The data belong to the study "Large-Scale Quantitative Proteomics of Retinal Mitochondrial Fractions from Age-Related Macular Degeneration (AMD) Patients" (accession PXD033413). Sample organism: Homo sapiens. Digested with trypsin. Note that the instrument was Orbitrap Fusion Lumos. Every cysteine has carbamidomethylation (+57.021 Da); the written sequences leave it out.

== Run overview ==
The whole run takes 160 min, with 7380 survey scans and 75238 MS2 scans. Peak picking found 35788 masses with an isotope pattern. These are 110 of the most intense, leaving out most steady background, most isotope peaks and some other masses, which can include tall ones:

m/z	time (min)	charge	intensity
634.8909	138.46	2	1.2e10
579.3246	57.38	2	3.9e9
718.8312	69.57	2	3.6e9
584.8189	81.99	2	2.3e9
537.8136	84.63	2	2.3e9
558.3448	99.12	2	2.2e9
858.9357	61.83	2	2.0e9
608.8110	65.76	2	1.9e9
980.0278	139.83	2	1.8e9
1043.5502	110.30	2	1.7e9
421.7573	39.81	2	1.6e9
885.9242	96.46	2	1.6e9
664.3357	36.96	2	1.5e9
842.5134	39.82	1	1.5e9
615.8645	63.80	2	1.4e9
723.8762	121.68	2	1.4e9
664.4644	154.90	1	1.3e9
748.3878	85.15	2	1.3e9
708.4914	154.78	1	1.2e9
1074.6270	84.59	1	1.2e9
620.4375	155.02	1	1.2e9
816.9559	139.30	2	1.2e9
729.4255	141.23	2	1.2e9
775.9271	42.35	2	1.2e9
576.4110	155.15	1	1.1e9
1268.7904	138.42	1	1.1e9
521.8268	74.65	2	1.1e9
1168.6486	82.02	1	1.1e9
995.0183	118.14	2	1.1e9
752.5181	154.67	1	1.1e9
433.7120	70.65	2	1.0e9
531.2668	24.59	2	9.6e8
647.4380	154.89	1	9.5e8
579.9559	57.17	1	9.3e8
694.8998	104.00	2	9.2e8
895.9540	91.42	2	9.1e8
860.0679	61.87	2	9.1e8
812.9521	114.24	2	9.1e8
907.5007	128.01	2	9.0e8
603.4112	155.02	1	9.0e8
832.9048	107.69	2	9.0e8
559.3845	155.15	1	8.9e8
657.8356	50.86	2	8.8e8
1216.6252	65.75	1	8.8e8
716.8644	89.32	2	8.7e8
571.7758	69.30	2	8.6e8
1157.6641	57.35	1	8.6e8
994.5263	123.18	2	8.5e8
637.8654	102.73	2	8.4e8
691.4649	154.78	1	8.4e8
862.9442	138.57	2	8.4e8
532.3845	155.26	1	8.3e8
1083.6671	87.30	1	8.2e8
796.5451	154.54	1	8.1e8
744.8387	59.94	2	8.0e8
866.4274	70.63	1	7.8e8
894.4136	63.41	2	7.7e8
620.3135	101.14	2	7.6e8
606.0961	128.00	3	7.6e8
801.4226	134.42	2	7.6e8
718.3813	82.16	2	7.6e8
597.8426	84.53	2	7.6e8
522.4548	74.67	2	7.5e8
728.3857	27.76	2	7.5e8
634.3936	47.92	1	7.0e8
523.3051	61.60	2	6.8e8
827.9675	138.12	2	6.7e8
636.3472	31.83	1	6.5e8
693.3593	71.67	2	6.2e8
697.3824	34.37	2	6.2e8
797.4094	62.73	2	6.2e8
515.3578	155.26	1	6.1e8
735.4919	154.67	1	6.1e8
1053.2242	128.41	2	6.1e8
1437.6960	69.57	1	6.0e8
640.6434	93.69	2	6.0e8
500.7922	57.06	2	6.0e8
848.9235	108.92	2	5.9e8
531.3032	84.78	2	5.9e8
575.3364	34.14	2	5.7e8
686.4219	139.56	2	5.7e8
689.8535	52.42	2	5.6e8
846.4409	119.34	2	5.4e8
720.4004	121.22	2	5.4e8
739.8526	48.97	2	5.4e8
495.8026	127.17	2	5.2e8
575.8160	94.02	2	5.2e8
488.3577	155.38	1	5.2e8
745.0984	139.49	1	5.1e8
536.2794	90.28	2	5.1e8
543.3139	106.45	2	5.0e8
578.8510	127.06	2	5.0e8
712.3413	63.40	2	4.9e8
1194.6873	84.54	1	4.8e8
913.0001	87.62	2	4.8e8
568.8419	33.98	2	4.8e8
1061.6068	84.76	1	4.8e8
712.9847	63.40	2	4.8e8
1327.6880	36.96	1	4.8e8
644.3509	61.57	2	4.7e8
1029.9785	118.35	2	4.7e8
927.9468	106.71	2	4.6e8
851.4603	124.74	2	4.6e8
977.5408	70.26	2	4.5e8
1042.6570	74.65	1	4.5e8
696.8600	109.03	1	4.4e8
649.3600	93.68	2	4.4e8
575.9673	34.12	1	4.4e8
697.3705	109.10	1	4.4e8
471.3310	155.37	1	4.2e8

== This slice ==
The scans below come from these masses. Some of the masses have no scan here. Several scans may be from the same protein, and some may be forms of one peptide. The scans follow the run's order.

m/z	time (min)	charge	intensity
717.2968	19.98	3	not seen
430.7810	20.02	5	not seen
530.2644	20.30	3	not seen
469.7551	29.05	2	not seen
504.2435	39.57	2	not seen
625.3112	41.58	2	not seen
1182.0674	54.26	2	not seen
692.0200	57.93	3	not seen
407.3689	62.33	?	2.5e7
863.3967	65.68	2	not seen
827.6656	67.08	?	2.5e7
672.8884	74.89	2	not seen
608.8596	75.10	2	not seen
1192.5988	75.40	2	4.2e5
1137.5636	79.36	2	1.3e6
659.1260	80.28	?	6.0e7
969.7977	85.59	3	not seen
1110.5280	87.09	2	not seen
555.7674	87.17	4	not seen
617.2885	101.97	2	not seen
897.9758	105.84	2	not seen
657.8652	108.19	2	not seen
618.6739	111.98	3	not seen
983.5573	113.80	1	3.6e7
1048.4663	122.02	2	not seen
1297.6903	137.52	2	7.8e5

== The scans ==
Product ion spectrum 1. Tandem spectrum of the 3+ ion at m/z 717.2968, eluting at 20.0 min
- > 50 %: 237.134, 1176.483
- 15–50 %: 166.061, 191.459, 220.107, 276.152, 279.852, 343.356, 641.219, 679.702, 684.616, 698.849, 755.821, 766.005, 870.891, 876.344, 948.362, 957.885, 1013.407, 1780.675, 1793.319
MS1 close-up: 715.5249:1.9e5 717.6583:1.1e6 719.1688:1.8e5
Interpretation: VHECDHPVYHSCHSEEK
Certainty: high
Lower-ranked matches: n/a
Protein: Transcriptional repressor NF-X1 (NFX1, Q12986)
Explained peaks: 276.152: y2 | 876.344: y7 | 1013.407: y8 | 1176.483: y9 | 237.134: b2 | 948.362: y15-H2O²⁺

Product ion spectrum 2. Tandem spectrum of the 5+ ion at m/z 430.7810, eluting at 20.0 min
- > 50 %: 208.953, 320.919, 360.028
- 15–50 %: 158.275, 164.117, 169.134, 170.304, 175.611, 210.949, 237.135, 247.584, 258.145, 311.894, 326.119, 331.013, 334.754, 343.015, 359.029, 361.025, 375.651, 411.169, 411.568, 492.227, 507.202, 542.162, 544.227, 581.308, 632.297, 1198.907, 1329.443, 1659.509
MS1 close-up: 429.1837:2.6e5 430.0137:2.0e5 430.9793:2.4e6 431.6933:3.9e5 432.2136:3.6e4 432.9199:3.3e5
Interpretation: VHECDHPVYHSCHSEEK
Certainty: low
Lower-ranked matches: n/a
Protein: Transcriptional repressor NF-X1 (NFX1, Q12986), if the peptide is right
Explained peaks: 492.227: y4 | 507.202: y8²⁺ | 237.135: b2 | 258.145: y2-H2O

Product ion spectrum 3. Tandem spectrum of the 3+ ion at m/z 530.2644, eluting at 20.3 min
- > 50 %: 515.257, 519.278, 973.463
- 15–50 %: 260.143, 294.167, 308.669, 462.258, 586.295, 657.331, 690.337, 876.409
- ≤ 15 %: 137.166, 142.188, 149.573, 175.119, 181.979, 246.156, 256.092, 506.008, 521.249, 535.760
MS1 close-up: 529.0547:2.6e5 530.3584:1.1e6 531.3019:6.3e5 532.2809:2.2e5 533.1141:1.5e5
Interpretation: RHPAGPPGEAQEGSAK
Certainty: high
Lower-ranked matches: n/a
Protein: LLGL scribble cell polarity complex component 2 (LLGL2, Q6P1M3)
Explained peaks: 690.337: y7 | 876.409: y9 | 973.463: y10 | 535.760: y11²⁺ | 294.167: b2 | 462.258: b4 | 519.278: b5 | 260.143: b5²⁺ | 308.669: b6²⁺

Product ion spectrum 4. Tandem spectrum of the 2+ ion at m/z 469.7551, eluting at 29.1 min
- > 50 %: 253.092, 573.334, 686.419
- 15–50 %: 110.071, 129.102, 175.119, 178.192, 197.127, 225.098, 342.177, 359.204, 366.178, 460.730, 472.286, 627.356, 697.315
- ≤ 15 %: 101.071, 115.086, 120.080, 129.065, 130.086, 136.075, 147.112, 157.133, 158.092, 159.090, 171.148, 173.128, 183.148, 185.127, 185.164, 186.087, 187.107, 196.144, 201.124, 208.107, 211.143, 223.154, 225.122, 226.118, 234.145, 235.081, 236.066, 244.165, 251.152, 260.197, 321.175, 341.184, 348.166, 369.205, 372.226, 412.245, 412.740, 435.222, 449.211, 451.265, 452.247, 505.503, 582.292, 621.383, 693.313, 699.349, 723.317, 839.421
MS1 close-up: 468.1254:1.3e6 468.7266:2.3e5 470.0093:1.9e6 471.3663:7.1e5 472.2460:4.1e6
Interpretation: DHLTIPSR
Certainty: very high
Lower-ranked matches: n/a
Protein: Isoleucine--tRNA ligase, cytoplasmic (IARS1, P41252)
Explained peaks: 175.119: y1 | 359.204: y3 | 472.286: y4 | 573.334: y5 | 686.419: y6 | 412.245: y7²⁺ | 253.092: b2 | 366.178: b3 | 158.092: y1-NH3 | 342.177: y3-NH3 | 235.081: b2-H2O | 348.166: b3-H2O | 449.211: b4-H2O | 225.098: a2 | 183.148: int. IP-CO | 211.143: int. IP | 223.154: int. HL-CO | 251.152: int. HL | 110.071: imm(H)

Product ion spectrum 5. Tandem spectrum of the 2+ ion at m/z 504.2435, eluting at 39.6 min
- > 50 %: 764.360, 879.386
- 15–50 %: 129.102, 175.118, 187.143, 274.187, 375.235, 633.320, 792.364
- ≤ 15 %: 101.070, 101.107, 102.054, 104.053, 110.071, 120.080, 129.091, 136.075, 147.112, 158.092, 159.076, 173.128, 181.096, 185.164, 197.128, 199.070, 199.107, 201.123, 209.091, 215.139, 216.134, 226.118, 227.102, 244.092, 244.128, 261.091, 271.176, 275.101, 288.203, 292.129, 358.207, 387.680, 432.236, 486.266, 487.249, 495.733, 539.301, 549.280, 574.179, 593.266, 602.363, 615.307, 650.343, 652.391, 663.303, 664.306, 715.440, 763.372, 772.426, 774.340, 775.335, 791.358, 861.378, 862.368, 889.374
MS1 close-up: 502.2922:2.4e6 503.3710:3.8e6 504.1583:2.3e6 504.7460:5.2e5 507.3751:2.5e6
Interpretation: KDMEESIR
Certainty: very high
Lower-ranked matches: n/a
Protein: Glucosidase 2 subunit beta (PRKCSH, P14314)
Explained peaks: 175.118: y1 | 288.203: y2 | 375.235: y3 | 633.320: y5 | 764.360: y6 | 879.386: y7 | 244.128: b2 | 158.092: y1-NH3 | 271.176: y2-NH3 | 358.207: y3-NH3 | 486.266: y4-H2O | 487.249: y4-NH3 | 615.307: y5-H2O | 861.378: y7-H2O | 862.368: y7-NH3 | 226.118: b2-H2O | 227.102: b2-NH3 | 101.107: a1 | 216.134: a2 | 495.733: precursor-NH3²⁺ | 173.128: int. SI-CO | 201.123: int. SI | 261.091: int. ME | 102.054: imm(E) | 104.053: imm(M)

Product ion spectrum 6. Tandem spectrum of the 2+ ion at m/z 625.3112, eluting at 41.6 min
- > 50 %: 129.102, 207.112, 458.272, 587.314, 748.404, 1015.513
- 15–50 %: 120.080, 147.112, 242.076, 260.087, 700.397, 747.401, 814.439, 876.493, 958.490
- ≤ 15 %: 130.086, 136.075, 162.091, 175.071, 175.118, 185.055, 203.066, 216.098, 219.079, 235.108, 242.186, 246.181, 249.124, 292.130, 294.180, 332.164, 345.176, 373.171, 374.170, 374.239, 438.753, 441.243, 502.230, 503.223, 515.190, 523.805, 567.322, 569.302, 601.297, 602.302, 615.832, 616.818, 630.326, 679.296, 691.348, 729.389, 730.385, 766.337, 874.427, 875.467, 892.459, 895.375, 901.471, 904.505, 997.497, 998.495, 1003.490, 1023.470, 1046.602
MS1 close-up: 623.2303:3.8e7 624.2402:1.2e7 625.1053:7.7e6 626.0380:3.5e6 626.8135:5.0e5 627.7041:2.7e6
Interpretation: SFGGSNIEPSVR
Certainty: very high
Lower-ranked matches: n/a
Protein: Dystrophin (DMD, P11532)
Explained peaks: 175.118: y1 | 458.272: y4 | 587.314: y5 | 700.397: y6 | 814.439: y7 | 901.471: y8 | 958.490: y9 | 1015.513: y10 | 235.108: b2 | 292.130: b3 | 441.243: y4-NH3 | 569.302: y5-H2O | 997.497: y10-H2O | 998.495: y10-NH3 | 207.112: a2 | 120.080: imm(F)

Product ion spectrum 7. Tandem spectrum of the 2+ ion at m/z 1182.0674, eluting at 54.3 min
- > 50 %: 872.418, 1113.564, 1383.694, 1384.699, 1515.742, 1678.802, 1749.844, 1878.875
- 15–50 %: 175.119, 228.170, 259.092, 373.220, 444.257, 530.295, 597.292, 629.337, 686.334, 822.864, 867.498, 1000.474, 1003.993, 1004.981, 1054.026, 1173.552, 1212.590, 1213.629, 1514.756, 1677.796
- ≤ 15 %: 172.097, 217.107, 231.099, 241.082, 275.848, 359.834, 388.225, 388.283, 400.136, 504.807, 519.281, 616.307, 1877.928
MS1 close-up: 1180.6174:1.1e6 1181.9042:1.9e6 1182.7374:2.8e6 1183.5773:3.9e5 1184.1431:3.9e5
Interpretation: EEVKEAYMGNVLQGGEGQAPTR
Certainty: very high
Lower-ranked matches: n/a
Protein: Acetyl-CoA acetyltransferase, mitochondrial (ACAT1, P24752)
Explained peaks: 175.119: y1 | 373.220: y3 | 444.257: y4 | 629.337: y6 | 872.418: y9 | 1000.474: y10 | 1113.564: y11 | 1383.694: y14 | 1677.796: y16 | 259.092: b2 | 686.334: b6 | 241.082: b2-H2O | 597.292: b5-H2O | 231.099: a2 | 1173.552: precursor-NH3²⁺ | 228.170: int. VK | 1384.699: y14 M+1

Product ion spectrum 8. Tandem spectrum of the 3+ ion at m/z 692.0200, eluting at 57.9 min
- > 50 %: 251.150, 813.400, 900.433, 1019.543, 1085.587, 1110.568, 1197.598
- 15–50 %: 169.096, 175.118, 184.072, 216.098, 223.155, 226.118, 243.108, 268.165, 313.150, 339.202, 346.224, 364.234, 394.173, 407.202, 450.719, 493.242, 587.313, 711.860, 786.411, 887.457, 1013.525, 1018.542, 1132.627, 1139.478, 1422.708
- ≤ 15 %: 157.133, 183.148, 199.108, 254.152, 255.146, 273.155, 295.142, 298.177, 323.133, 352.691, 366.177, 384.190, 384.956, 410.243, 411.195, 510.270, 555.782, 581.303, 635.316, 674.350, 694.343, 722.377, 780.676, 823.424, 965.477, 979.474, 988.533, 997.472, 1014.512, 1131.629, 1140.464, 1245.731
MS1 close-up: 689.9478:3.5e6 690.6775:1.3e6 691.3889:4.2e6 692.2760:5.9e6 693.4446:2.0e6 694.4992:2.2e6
Interpretation: AGNPAVAAPQSPLSPEGAHFR
Certainty: very high
Lower-ranked matches: n/a
Protein: Isoform 2 of Retinol-binding protein 1 (RBP1, P09455-2) (or a close relative)
Explained peaks: 175.118: y1 | 587.313: y5 | 813.400: y7 | 407.202: y7²⁺ | 900.433: y8 | 450.719: y8²⁺ | 1013.525: y9 | 1110.568: y10 | 555.782: y10²⁺ | 1197.598: y11 | 1422.708: y13 | 711.860: y13²⁺ | 243.108: b3 | 411.195: b5 | 510.270: b6 | 581.303: b7 | 823.424: y16-H2O²⁺ | 323.133: b4-NH3 | 394.173: b5-NH3 | 493.242: b6-NH3 | 635.316: b8-NH3 | 169.096: int. PA | 216.098: int. QS | 226.118: int. PQ | 268.165: int. PAV | 295.142: int. PQS-H2O | 298.177: int. SPL | 313.150: int. PQS | 339.202: int. PAVA | 384.190: int. APQS

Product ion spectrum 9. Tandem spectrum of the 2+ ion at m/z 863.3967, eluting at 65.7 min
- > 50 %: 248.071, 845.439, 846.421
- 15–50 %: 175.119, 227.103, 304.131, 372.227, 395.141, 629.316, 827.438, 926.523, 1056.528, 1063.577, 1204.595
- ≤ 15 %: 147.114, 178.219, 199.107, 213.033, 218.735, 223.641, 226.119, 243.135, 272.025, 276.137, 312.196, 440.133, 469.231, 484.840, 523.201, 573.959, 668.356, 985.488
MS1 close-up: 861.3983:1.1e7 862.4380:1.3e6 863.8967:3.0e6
Interpretation: SCFQFANNKPEIEAA
Certainty: high
Lower-ranked matches: n/a
Protein: Dystrophin (DMD, P11532)
Explained peaks: 629.316: y6 | 985.488: y9 | 1056.528: y10 | 248.071: b2 | 395.141: b3 | 523.201: b4 | 469.231: int. PEIE

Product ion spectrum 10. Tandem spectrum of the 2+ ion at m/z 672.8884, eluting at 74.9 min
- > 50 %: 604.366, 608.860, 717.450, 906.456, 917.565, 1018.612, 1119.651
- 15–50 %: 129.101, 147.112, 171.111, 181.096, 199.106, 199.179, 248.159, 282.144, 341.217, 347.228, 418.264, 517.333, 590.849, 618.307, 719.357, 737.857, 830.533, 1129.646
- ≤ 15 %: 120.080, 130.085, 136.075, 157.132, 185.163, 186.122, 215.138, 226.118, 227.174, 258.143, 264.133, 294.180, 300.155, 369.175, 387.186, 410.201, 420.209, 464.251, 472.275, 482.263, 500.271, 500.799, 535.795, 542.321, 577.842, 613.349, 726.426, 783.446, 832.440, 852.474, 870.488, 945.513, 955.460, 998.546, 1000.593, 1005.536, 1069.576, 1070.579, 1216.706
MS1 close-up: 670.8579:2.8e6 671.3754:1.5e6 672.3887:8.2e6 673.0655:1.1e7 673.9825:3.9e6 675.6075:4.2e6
Interpretation: GAPTTSLISVAVTK
Certainty: very high
Lower-ranked matches: n/a
Protein: Alpha-aminoadipic semialdehyde dehydrogenase (ALDH7A1, P49419)
Explained peaks: 147.112: y1 | 248.159: y2 | 347.228: y3 | 418.264: y4 | 517.333: y5 | 604.366: y6 | 717.450: y7 | 830.533: y8 | 917.565: y9 | 1018.612: y10 | 1119.651: y11 | 1216.706: y12 | 608.860: y12²⁺ | 226.118: b3 | 998.546: b11 | 129.101: y1-H2O | 130.085: y1-NH3 | 1000.593: y10-H2O | 500.799: y10-H2O²⁺ | 410.201: b5-H2O | 171.111: int. VA | 181.096: int. PT-H2O | 199.106: int. PT | 199.179: int. LI-CO | 227.174: int. LI | 258.143: int. SVA | 282.144: int. PTT-H2O | 300.155: int. PTT | 387.186: int. PTTS | 500.271: int. PTTSL
Likely co-fragmented peptide: RPLM[Oxidation]VLGSQALLTPTSADK/3 at m/z 672.04, with 420.209: y4 | 613.349: b5 | 618.307: y6 | 719.357: y7 | 832.440: y8 | 870.488: b8 | 1069.576: b10

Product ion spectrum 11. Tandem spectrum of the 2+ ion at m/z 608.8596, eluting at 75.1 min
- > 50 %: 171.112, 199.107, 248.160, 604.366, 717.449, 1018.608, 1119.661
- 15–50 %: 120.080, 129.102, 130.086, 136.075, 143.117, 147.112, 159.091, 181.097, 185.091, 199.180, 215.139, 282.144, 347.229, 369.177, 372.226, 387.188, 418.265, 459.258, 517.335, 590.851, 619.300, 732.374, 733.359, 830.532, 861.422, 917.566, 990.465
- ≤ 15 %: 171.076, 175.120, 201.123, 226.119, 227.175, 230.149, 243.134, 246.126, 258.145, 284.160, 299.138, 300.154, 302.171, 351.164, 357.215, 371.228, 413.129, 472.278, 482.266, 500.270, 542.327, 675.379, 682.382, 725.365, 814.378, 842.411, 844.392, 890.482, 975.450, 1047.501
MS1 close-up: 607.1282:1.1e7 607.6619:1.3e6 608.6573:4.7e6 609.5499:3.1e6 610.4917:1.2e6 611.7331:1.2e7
Against scan 10, this peptide measures about 128.06 Da lighter. Shared peaks include that scan's y4, y5, y6, y7, y8, y9, y10 and y11.
Interpretation: PTTSLISVAVTK
Certainty: very high
Lower-ranked matches: n/a
Protein: Alpha-aminoadipic semialdehyde dehydrogenase (ALDH7A1, P49419)
Explained peaks: 147.112: y1 | 248.160: y2 | 347.229: y3 | 418.265: y4 | 517.335: y5 | 604.366: y6 | 717.449: y7 | 830.532: y8 | 917.566: y9 | 1018.608: y10 | 1119.661: y11 | 199.107: b2 | 300.154: b3 | 387.188: b4 | 500.270: b5 | 129.102: y1-H2O | 130.086: y1-NH3 | 230.149: y2-H2O | 181.097: b2-H2O | 282.144: b3-H2O | 369.177: b4-H2O | 682.382: b7-H2O | 171.112: a2 | 472.278: a5 | 199.180: int. LI-CO | 201.123: int. SL | 227.175: int. LI | 258.145: int. SVA | 284.160: int. TSL-H2O | 302.171: int. TSL | 357.215: int. SVAV | 371.228: int. ISVA

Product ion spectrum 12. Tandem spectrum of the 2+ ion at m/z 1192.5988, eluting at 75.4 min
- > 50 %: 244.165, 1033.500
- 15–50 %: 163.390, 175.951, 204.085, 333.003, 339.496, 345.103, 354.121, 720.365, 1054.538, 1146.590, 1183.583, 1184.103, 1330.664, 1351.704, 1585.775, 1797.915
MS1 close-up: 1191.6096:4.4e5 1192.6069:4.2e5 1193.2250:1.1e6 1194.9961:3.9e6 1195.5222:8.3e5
Interpretation: YRSEALPTDLP[Oxidation]APSAPDLTEPK
Certainty: low
Lower-ranked matches: n/a
Protein: Glucosidase 2 subunit beta (PRKCSH, P14314), if the peptide is right
Explained peaks: 244.165: y2 | 1054.538: y10 | 1351.704: y13 | 720.365: b6 | 1033.500: b9 | 1146.590: b10 | 1330.664: b12 | 1585.775: b15 | 1183.583: precursor-H2O²⁺ | 1184.103: precursor-NH3²⁺

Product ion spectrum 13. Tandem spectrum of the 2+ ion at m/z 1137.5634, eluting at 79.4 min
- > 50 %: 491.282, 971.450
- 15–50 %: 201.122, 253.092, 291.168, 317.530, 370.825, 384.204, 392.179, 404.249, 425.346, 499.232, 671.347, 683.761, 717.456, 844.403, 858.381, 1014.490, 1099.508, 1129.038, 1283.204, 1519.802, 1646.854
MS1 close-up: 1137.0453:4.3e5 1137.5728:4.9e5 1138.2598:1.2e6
Interpretation: VFHDETEIQNQTDLLSLSGK
Certainty: very high
Lower-ranked matches: n/a
Protein: Isoleucine--tRNA ligase, cytoplasmic (IARS1, P41252)
Explained peaks: 291.168: y3 | 404.249: y4 | 491.282: y5 | 717.456: y7 | 1646.854: y15 | 1014.490: y18²⁺ | 384.204: b3 | 499.232: b4 | 971.450: b8 | 1099.508: b9 | 1129.038: precursor-NH3²⁺ | 201.122: int. LS | 253.092: int. HD

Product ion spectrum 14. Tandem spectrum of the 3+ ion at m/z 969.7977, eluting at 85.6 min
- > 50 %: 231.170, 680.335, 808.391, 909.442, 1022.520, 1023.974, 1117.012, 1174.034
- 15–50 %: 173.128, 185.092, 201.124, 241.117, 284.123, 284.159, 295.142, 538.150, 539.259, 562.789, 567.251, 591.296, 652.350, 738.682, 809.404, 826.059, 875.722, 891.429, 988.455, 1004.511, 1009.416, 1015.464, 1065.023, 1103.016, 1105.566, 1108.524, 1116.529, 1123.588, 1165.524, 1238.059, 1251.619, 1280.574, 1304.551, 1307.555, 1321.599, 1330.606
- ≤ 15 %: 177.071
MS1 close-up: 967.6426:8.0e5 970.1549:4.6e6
Interpretation: DSVQHLQTLTQSGADQHEAWNQTTVI
Certainty: very high
Lower-ranked matches: n/a
Protein: Peroxisomal acyl-coenzyme A oxidase 2 (ACOX2, Q99424)
Explained peaks: 231.170: y2 | 567.251: b5 | 680.335: b6 | 808.391: b7 | 909.442: b8 | 1022.520: b9 | 1251.619: b11 | 988.455: b18²⁺ | 1023.974: b19²⁺ | 1117.012: b20²⁺ | 1174.034: b21²⁺ | 1238.059: b22²⁺ | 284.123: b3-H2O | 891.429: b8-H2O | 1004.511: b9-H2O | 1105.566: b10-H2O | 1015.464: b19-NH3²⁺ | 1165.524: b21-NH3²⁺ | 1330.606: b24-NH3²⁺ | 539.259: a5 | 173.128: int. TV-CO | 201.124: int. TV

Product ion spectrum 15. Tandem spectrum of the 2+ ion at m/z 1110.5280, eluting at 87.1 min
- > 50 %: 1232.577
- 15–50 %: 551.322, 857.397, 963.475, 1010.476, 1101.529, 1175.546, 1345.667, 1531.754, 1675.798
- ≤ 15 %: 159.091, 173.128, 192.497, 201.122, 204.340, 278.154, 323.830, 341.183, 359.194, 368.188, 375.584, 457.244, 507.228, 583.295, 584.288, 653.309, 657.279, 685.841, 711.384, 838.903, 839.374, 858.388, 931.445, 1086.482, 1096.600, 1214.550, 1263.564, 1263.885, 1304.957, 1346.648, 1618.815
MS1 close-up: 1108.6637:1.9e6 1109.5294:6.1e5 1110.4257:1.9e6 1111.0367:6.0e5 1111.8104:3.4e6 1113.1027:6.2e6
Interpretation: SLGTWGSWIGPDHDKFSAMK
Certainty: very high
Lower-ranked matches: n/a
Protein: Glucosidase 2 subunit beta (PRKCSH, P14314)
Explained peaks: 278.154: y2 | 583.295: y5 | 711.384: y6 | 963.475: y8 | 1175.546: y10 | 1232.577: y11 | 1345.667: y12 | 1531.754: y13 | 1675.798: y15 | 931.445: y16²⁺ | 1010.476: y18²⁺ | 201.122: b2 | 359.194: b4 | 1214.550: y11-H2O | 341.183: b4-H2O | 584.288: b6-H2O | 857.397: b8-H2O | 173.128: a2 | 1101.529: precursor-H2O²⁺ | 159.091: imm(W)

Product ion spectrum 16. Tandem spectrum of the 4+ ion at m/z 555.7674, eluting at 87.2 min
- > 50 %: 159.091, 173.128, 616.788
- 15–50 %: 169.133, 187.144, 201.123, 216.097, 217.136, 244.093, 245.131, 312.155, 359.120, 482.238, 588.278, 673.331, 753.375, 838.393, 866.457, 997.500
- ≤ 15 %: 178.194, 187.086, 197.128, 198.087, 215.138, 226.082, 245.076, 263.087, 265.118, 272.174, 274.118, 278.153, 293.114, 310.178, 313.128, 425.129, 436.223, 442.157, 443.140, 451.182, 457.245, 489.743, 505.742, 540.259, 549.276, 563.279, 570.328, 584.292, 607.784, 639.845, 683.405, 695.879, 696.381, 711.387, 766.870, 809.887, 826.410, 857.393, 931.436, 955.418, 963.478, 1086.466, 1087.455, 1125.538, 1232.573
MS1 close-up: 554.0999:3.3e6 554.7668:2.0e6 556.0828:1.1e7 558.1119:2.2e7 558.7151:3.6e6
Same neutral mass as scan 15, in a different charge state and at about the same time. The peaks in common include that scan's b2, y2, y6, y8, y11 and y16²⁺.
Interpretation: SLGTWGSWIGPDHDKFSAMK
Certainty: very high
Lower-ranked matches: n/a
Protein: Glucosidase 2 subunit beta (PRKCSH, P14314)
Explained peaks: 278.153: y2 | 436.223: y4 | 711.387: y6 | 826.410: y7 | 963.478: y8 | 482.238: y8²⁺ | 588.278: y10²⁺ | 1232.573: y11 | 616.788: y11²⁺ | 673.331: y12²⁺ | 809.887: y14²⁺ | 540.259: y14³⁺ | 838.393: y15²⁺ | 931.436: y16²⁺ | 505.742: y18⁴⁺ | 201.123: b2 | 607.784: y11-H2O²⁺ | 857.393: b8-H2O | 173.128: a2 | 274.118: int. SW | 159.091: imm(W)

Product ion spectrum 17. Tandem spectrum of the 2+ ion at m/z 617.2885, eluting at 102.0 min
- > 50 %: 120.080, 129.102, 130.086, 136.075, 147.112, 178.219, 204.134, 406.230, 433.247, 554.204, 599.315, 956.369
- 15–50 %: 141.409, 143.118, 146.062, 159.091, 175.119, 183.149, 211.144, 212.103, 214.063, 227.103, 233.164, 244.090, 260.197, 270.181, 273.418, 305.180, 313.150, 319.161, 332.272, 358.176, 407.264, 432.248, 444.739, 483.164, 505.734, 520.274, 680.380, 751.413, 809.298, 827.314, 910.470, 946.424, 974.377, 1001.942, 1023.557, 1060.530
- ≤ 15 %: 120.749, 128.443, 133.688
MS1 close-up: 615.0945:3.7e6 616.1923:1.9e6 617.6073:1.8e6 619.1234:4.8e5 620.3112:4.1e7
Interpretation: [Acetyl]-MGDHAWSFLK
Certainty: very high
Lower-ranked matches: n/a
Protein: ADP/ATP translocase 1 (SLC25A4, P12235)
Explained peaks: 147.112: y1 | 260.197: y2 | 407.264: y3 | 680.380: y5 | 751.413: y6 | 444.739: y7²⁺ | 1060.530: y9 | 483.164: b4 | 554.204: b5 | 827.314: b7 | 974.377: b8 | 129.102: y1-H2O | 130.086: y1-NH3 | 809.298: b7-H2O | 956.369: b8-H2O | 146.062: a1 | 120.080: imm(F) | 159.091: imm(W)

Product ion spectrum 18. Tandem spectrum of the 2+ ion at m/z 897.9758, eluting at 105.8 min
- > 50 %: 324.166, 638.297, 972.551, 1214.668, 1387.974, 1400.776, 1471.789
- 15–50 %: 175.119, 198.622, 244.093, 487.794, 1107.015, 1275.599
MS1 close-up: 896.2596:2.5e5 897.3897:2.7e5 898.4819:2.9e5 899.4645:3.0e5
Interpretation: SVHAWEISDQLLQIR
Certainty: high
Lower-ranked matches: n/a
Protein: Transportin-3 (TNPO3, Q9Y5L0)
Explained peaks: 175.119: y1 | 972.551: y8 | 1214.668: y10 | 1400.776: y11 | 1471.789: y12 | 324.166: b3 | 244.093: int. DQ

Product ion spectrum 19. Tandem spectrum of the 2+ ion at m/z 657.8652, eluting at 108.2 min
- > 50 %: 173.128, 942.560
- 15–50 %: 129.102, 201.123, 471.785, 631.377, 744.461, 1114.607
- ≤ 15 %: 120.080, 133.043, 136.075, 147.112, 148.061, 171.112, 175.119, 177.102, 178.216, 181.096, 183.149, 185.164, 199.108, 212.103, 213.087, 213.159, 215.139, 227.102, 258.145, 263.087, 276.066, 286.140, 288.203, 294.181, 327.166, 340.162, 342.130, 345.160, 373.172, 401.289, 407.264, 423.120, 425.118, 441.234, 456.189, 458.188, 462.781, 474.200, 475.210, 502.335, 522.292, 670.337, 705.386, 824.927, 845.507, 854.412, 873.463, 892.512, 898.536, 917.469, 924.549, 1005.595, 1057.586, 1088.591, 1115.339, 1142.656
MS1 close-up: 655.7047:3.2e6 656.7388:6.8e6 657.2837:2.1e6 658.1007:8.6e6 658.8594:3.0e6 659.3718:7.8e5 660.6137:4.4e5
Interpretation: SLGDPTLETLLR
Certainty: very high
Lower-ranked matches: n/a
Protein: Lipase maturation factor 2 (LMF2, Q9BU23)
Explained peaks: 175.119: y1 | 288.203: y2 | 401.289: y3 | 502.335: y4 | 631.377: y5 | 744.461: y6 | 845.507: y7 | 942.560: y8 | 471.785: y8²⁺ | 1057.586: y9 | 1114.607: y10 | 201.123: b2 | 258.145: b3 | 373.172: b4 | 924.549: y8-H2O | 462.781: y8-H2O²⁺ | 173.128: a2 | 171.112: int. LG | 181.096: int. PT-H2O | 199.108: int. PT | 213.087: int. DP | 215.139: int. TL | 286.140: int. LGD | 441.234: int. PTLE

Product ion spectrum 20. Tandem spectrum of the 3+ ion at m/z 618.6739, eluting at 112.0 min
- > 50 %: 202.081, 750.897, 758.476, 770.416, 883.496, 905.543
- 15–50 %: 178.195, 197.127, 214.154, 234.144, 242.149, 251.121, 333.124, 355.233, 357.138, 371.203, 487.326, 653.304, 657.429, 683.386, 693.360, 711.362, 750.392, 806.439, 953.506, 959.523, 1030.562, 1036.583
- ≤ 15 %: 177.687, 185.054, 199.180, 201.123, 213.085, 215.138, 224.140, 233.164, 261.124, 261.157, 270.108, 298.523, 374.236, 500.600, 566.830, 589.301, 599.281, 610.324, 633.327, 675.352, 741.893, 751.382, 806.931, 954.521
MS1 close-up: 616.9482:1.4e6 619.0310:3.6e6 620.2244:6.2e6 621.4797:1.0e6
Interpretation: QLLPDGSLFISNVVHSK
Certainty: very high
Lower-ranked matches: n/a
Protein: Neogenin (NEO1, Q92859)
Explained peaks: 234.144: y2 | 371.203: y3 | 683.386: y6 | 770.416: y7 | 883.496: y8 | 1030.562: y9 | 750.392: y14²⁺ | 500.600: y14³⁺ | 806.931: y15²⁺ | 242.149: b2 | 355.233: b3 | 711.362: b7 | 224.140: b2-H2O | 693.360: b7-H2O | 806.439: b8-H2O | 953.506: b9-H2O | 214.154: a2 | 201.123: int. SL | 202.081: int. SN | 213.085: int. PD | 233.164: int. LF-CO | 261.157: int. LF | 270.108: int. PDG | 357.138: int. PDGS | 750.897: y14²⁺ M+1

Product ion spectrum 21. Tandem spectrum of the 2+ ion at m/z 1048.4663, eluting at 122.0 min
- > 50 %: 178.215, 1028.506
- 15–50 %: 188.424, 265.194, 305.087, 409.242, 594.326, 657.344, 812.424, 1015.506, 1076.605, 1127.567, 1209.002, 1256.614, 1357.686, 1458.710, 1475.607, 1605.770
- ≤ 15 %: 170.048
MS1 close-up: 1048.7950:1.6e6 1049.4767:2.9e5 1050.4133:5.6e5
Interpretation: DASGCFTTEVTDFAGQYVK
Certainty: very high
Lower-ranked matches: n/a
Protein: Isoleucine--tRNA ligase, cytoplasmic (IARS1, P41252)
Explained peaks: 409.242: y3 | 594.326: y5 | 812.424: y7 | 1028.506: y9 | 1127.567: y10 | 1256.614: y11 | 1357.686: y12 | 1458.710: y13 | 1605.770: y14

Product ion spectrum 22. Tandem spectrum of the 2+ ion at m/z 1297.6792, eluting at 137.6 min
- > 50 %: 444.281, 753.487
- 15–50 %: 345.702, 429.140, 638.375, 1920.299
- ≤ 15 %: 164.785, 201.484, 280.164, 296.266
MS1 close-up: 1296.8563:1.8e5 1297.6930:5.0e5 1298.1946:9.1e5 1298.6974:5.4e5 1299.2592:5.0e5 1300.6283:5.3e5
Interpretation: LISLNEESNDLDQELQPVIPSLK
Certainty: low
Lower-ranked matches: n/a
Protein: A-kinase anchor protein 6 (AKAP6, Q13023), if the peptide is right
Explained peaks: 444.281: y4 | 753.487: y7

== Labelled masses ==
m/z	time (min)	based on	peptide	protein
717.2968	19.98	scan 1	VHECDHPVYHSCHSEEK	NFX1
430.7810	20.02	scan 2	VHECDHPVYHSCHSEEK (uncertain)	NFX1, if the peptide is right
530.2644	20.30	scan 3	RHPAGPPGEAQEGSAK	LLGL2
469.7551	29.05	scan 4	DHLTIPSR	IARS1
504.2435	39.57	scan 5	KDMEESIR	PRKCSH
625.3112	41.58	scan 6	SFGGSNIEPSVR	DMD
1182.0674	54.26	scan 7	EEVKEAYMGNVLQGGEGQAPTR	ACAT1
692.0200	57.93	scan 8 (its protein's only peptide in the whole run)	AGNPAVAAPQSPLSPEGAHFR	RBP1 (or a close relative) (rests on one peptide)
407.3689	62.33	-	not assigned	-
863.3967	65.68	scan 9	SCFQFANNKPEIEAA	DMD
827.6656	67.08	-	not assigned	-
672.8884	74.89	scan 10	GAPTTSLISVAVTK	ALDH7A1
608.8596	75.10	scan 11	PTTSLISVAVTK	ALDH7A1
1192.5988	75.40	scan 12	YRSEALPTDLP[Oxidation]APSAPDLTEPK (only a guess)	PRKCSH, if the peptide is right
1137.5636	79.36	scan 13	VFHDETEIQNQTDLLSLSGK	IARS1
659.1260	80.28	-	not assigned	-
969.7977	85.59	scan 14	DSVQHLQTLTQSGADQHEAWNQTTVI	ACOX2
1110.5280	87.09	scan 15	SLGTWGSWIGPDHDKFSAMK	PRKCSH
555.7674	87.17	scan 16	SLGTWGSWIGPDHDKFSAMK	PRKCSH
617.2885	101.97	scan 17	[Acetyl]-MGDHAWSFLK	SLC25A4
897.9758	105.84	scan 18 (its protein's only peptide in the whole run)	SVHAWEISDQLLQIR	TNPO3 (rests on one peptide)
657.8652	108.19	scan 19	SLGDPTLETLLR	LMF2
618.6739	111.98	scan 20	QLLPDGSLFISNVVHSK	NEO1
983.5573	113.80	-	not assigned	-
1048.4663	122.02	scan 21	DASGCFTTEVTDFAGQYVK	IARS1
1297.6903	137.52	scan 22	LISLNEESNDLDQELQPVIPSLK (uncertain)	AKAP6, if the peptide is right

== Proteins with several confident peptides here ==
- Scans 4, 13 and 21: 3 peptides of Isoleucine--tRNA ligase, cytoplasmic (IARS1, P41252). These scans cover residues 353-371, 504-511 and 1131-1150 of its 1262 residues.
- Scans 5, 15 and 16: 2 peptides of Glucosidase 2 subunit beta (PRKCSH, P14314). These scans cover residues 385-392 and 445-464 of its 528 residues. Scan 12 may belong here too.
- Scans 6 and 9: 2 peptides of Dystrophin (DMD, P11532). These scans cover residues 3253-3279 of its 3685 residues.
- Scans 10 and 11: 2 peptides of Alpha-aminoadipic semialdehyde dehydrogenase (ALDH7A1, P49419). These scans cover residues 219-232 of its 539 residues.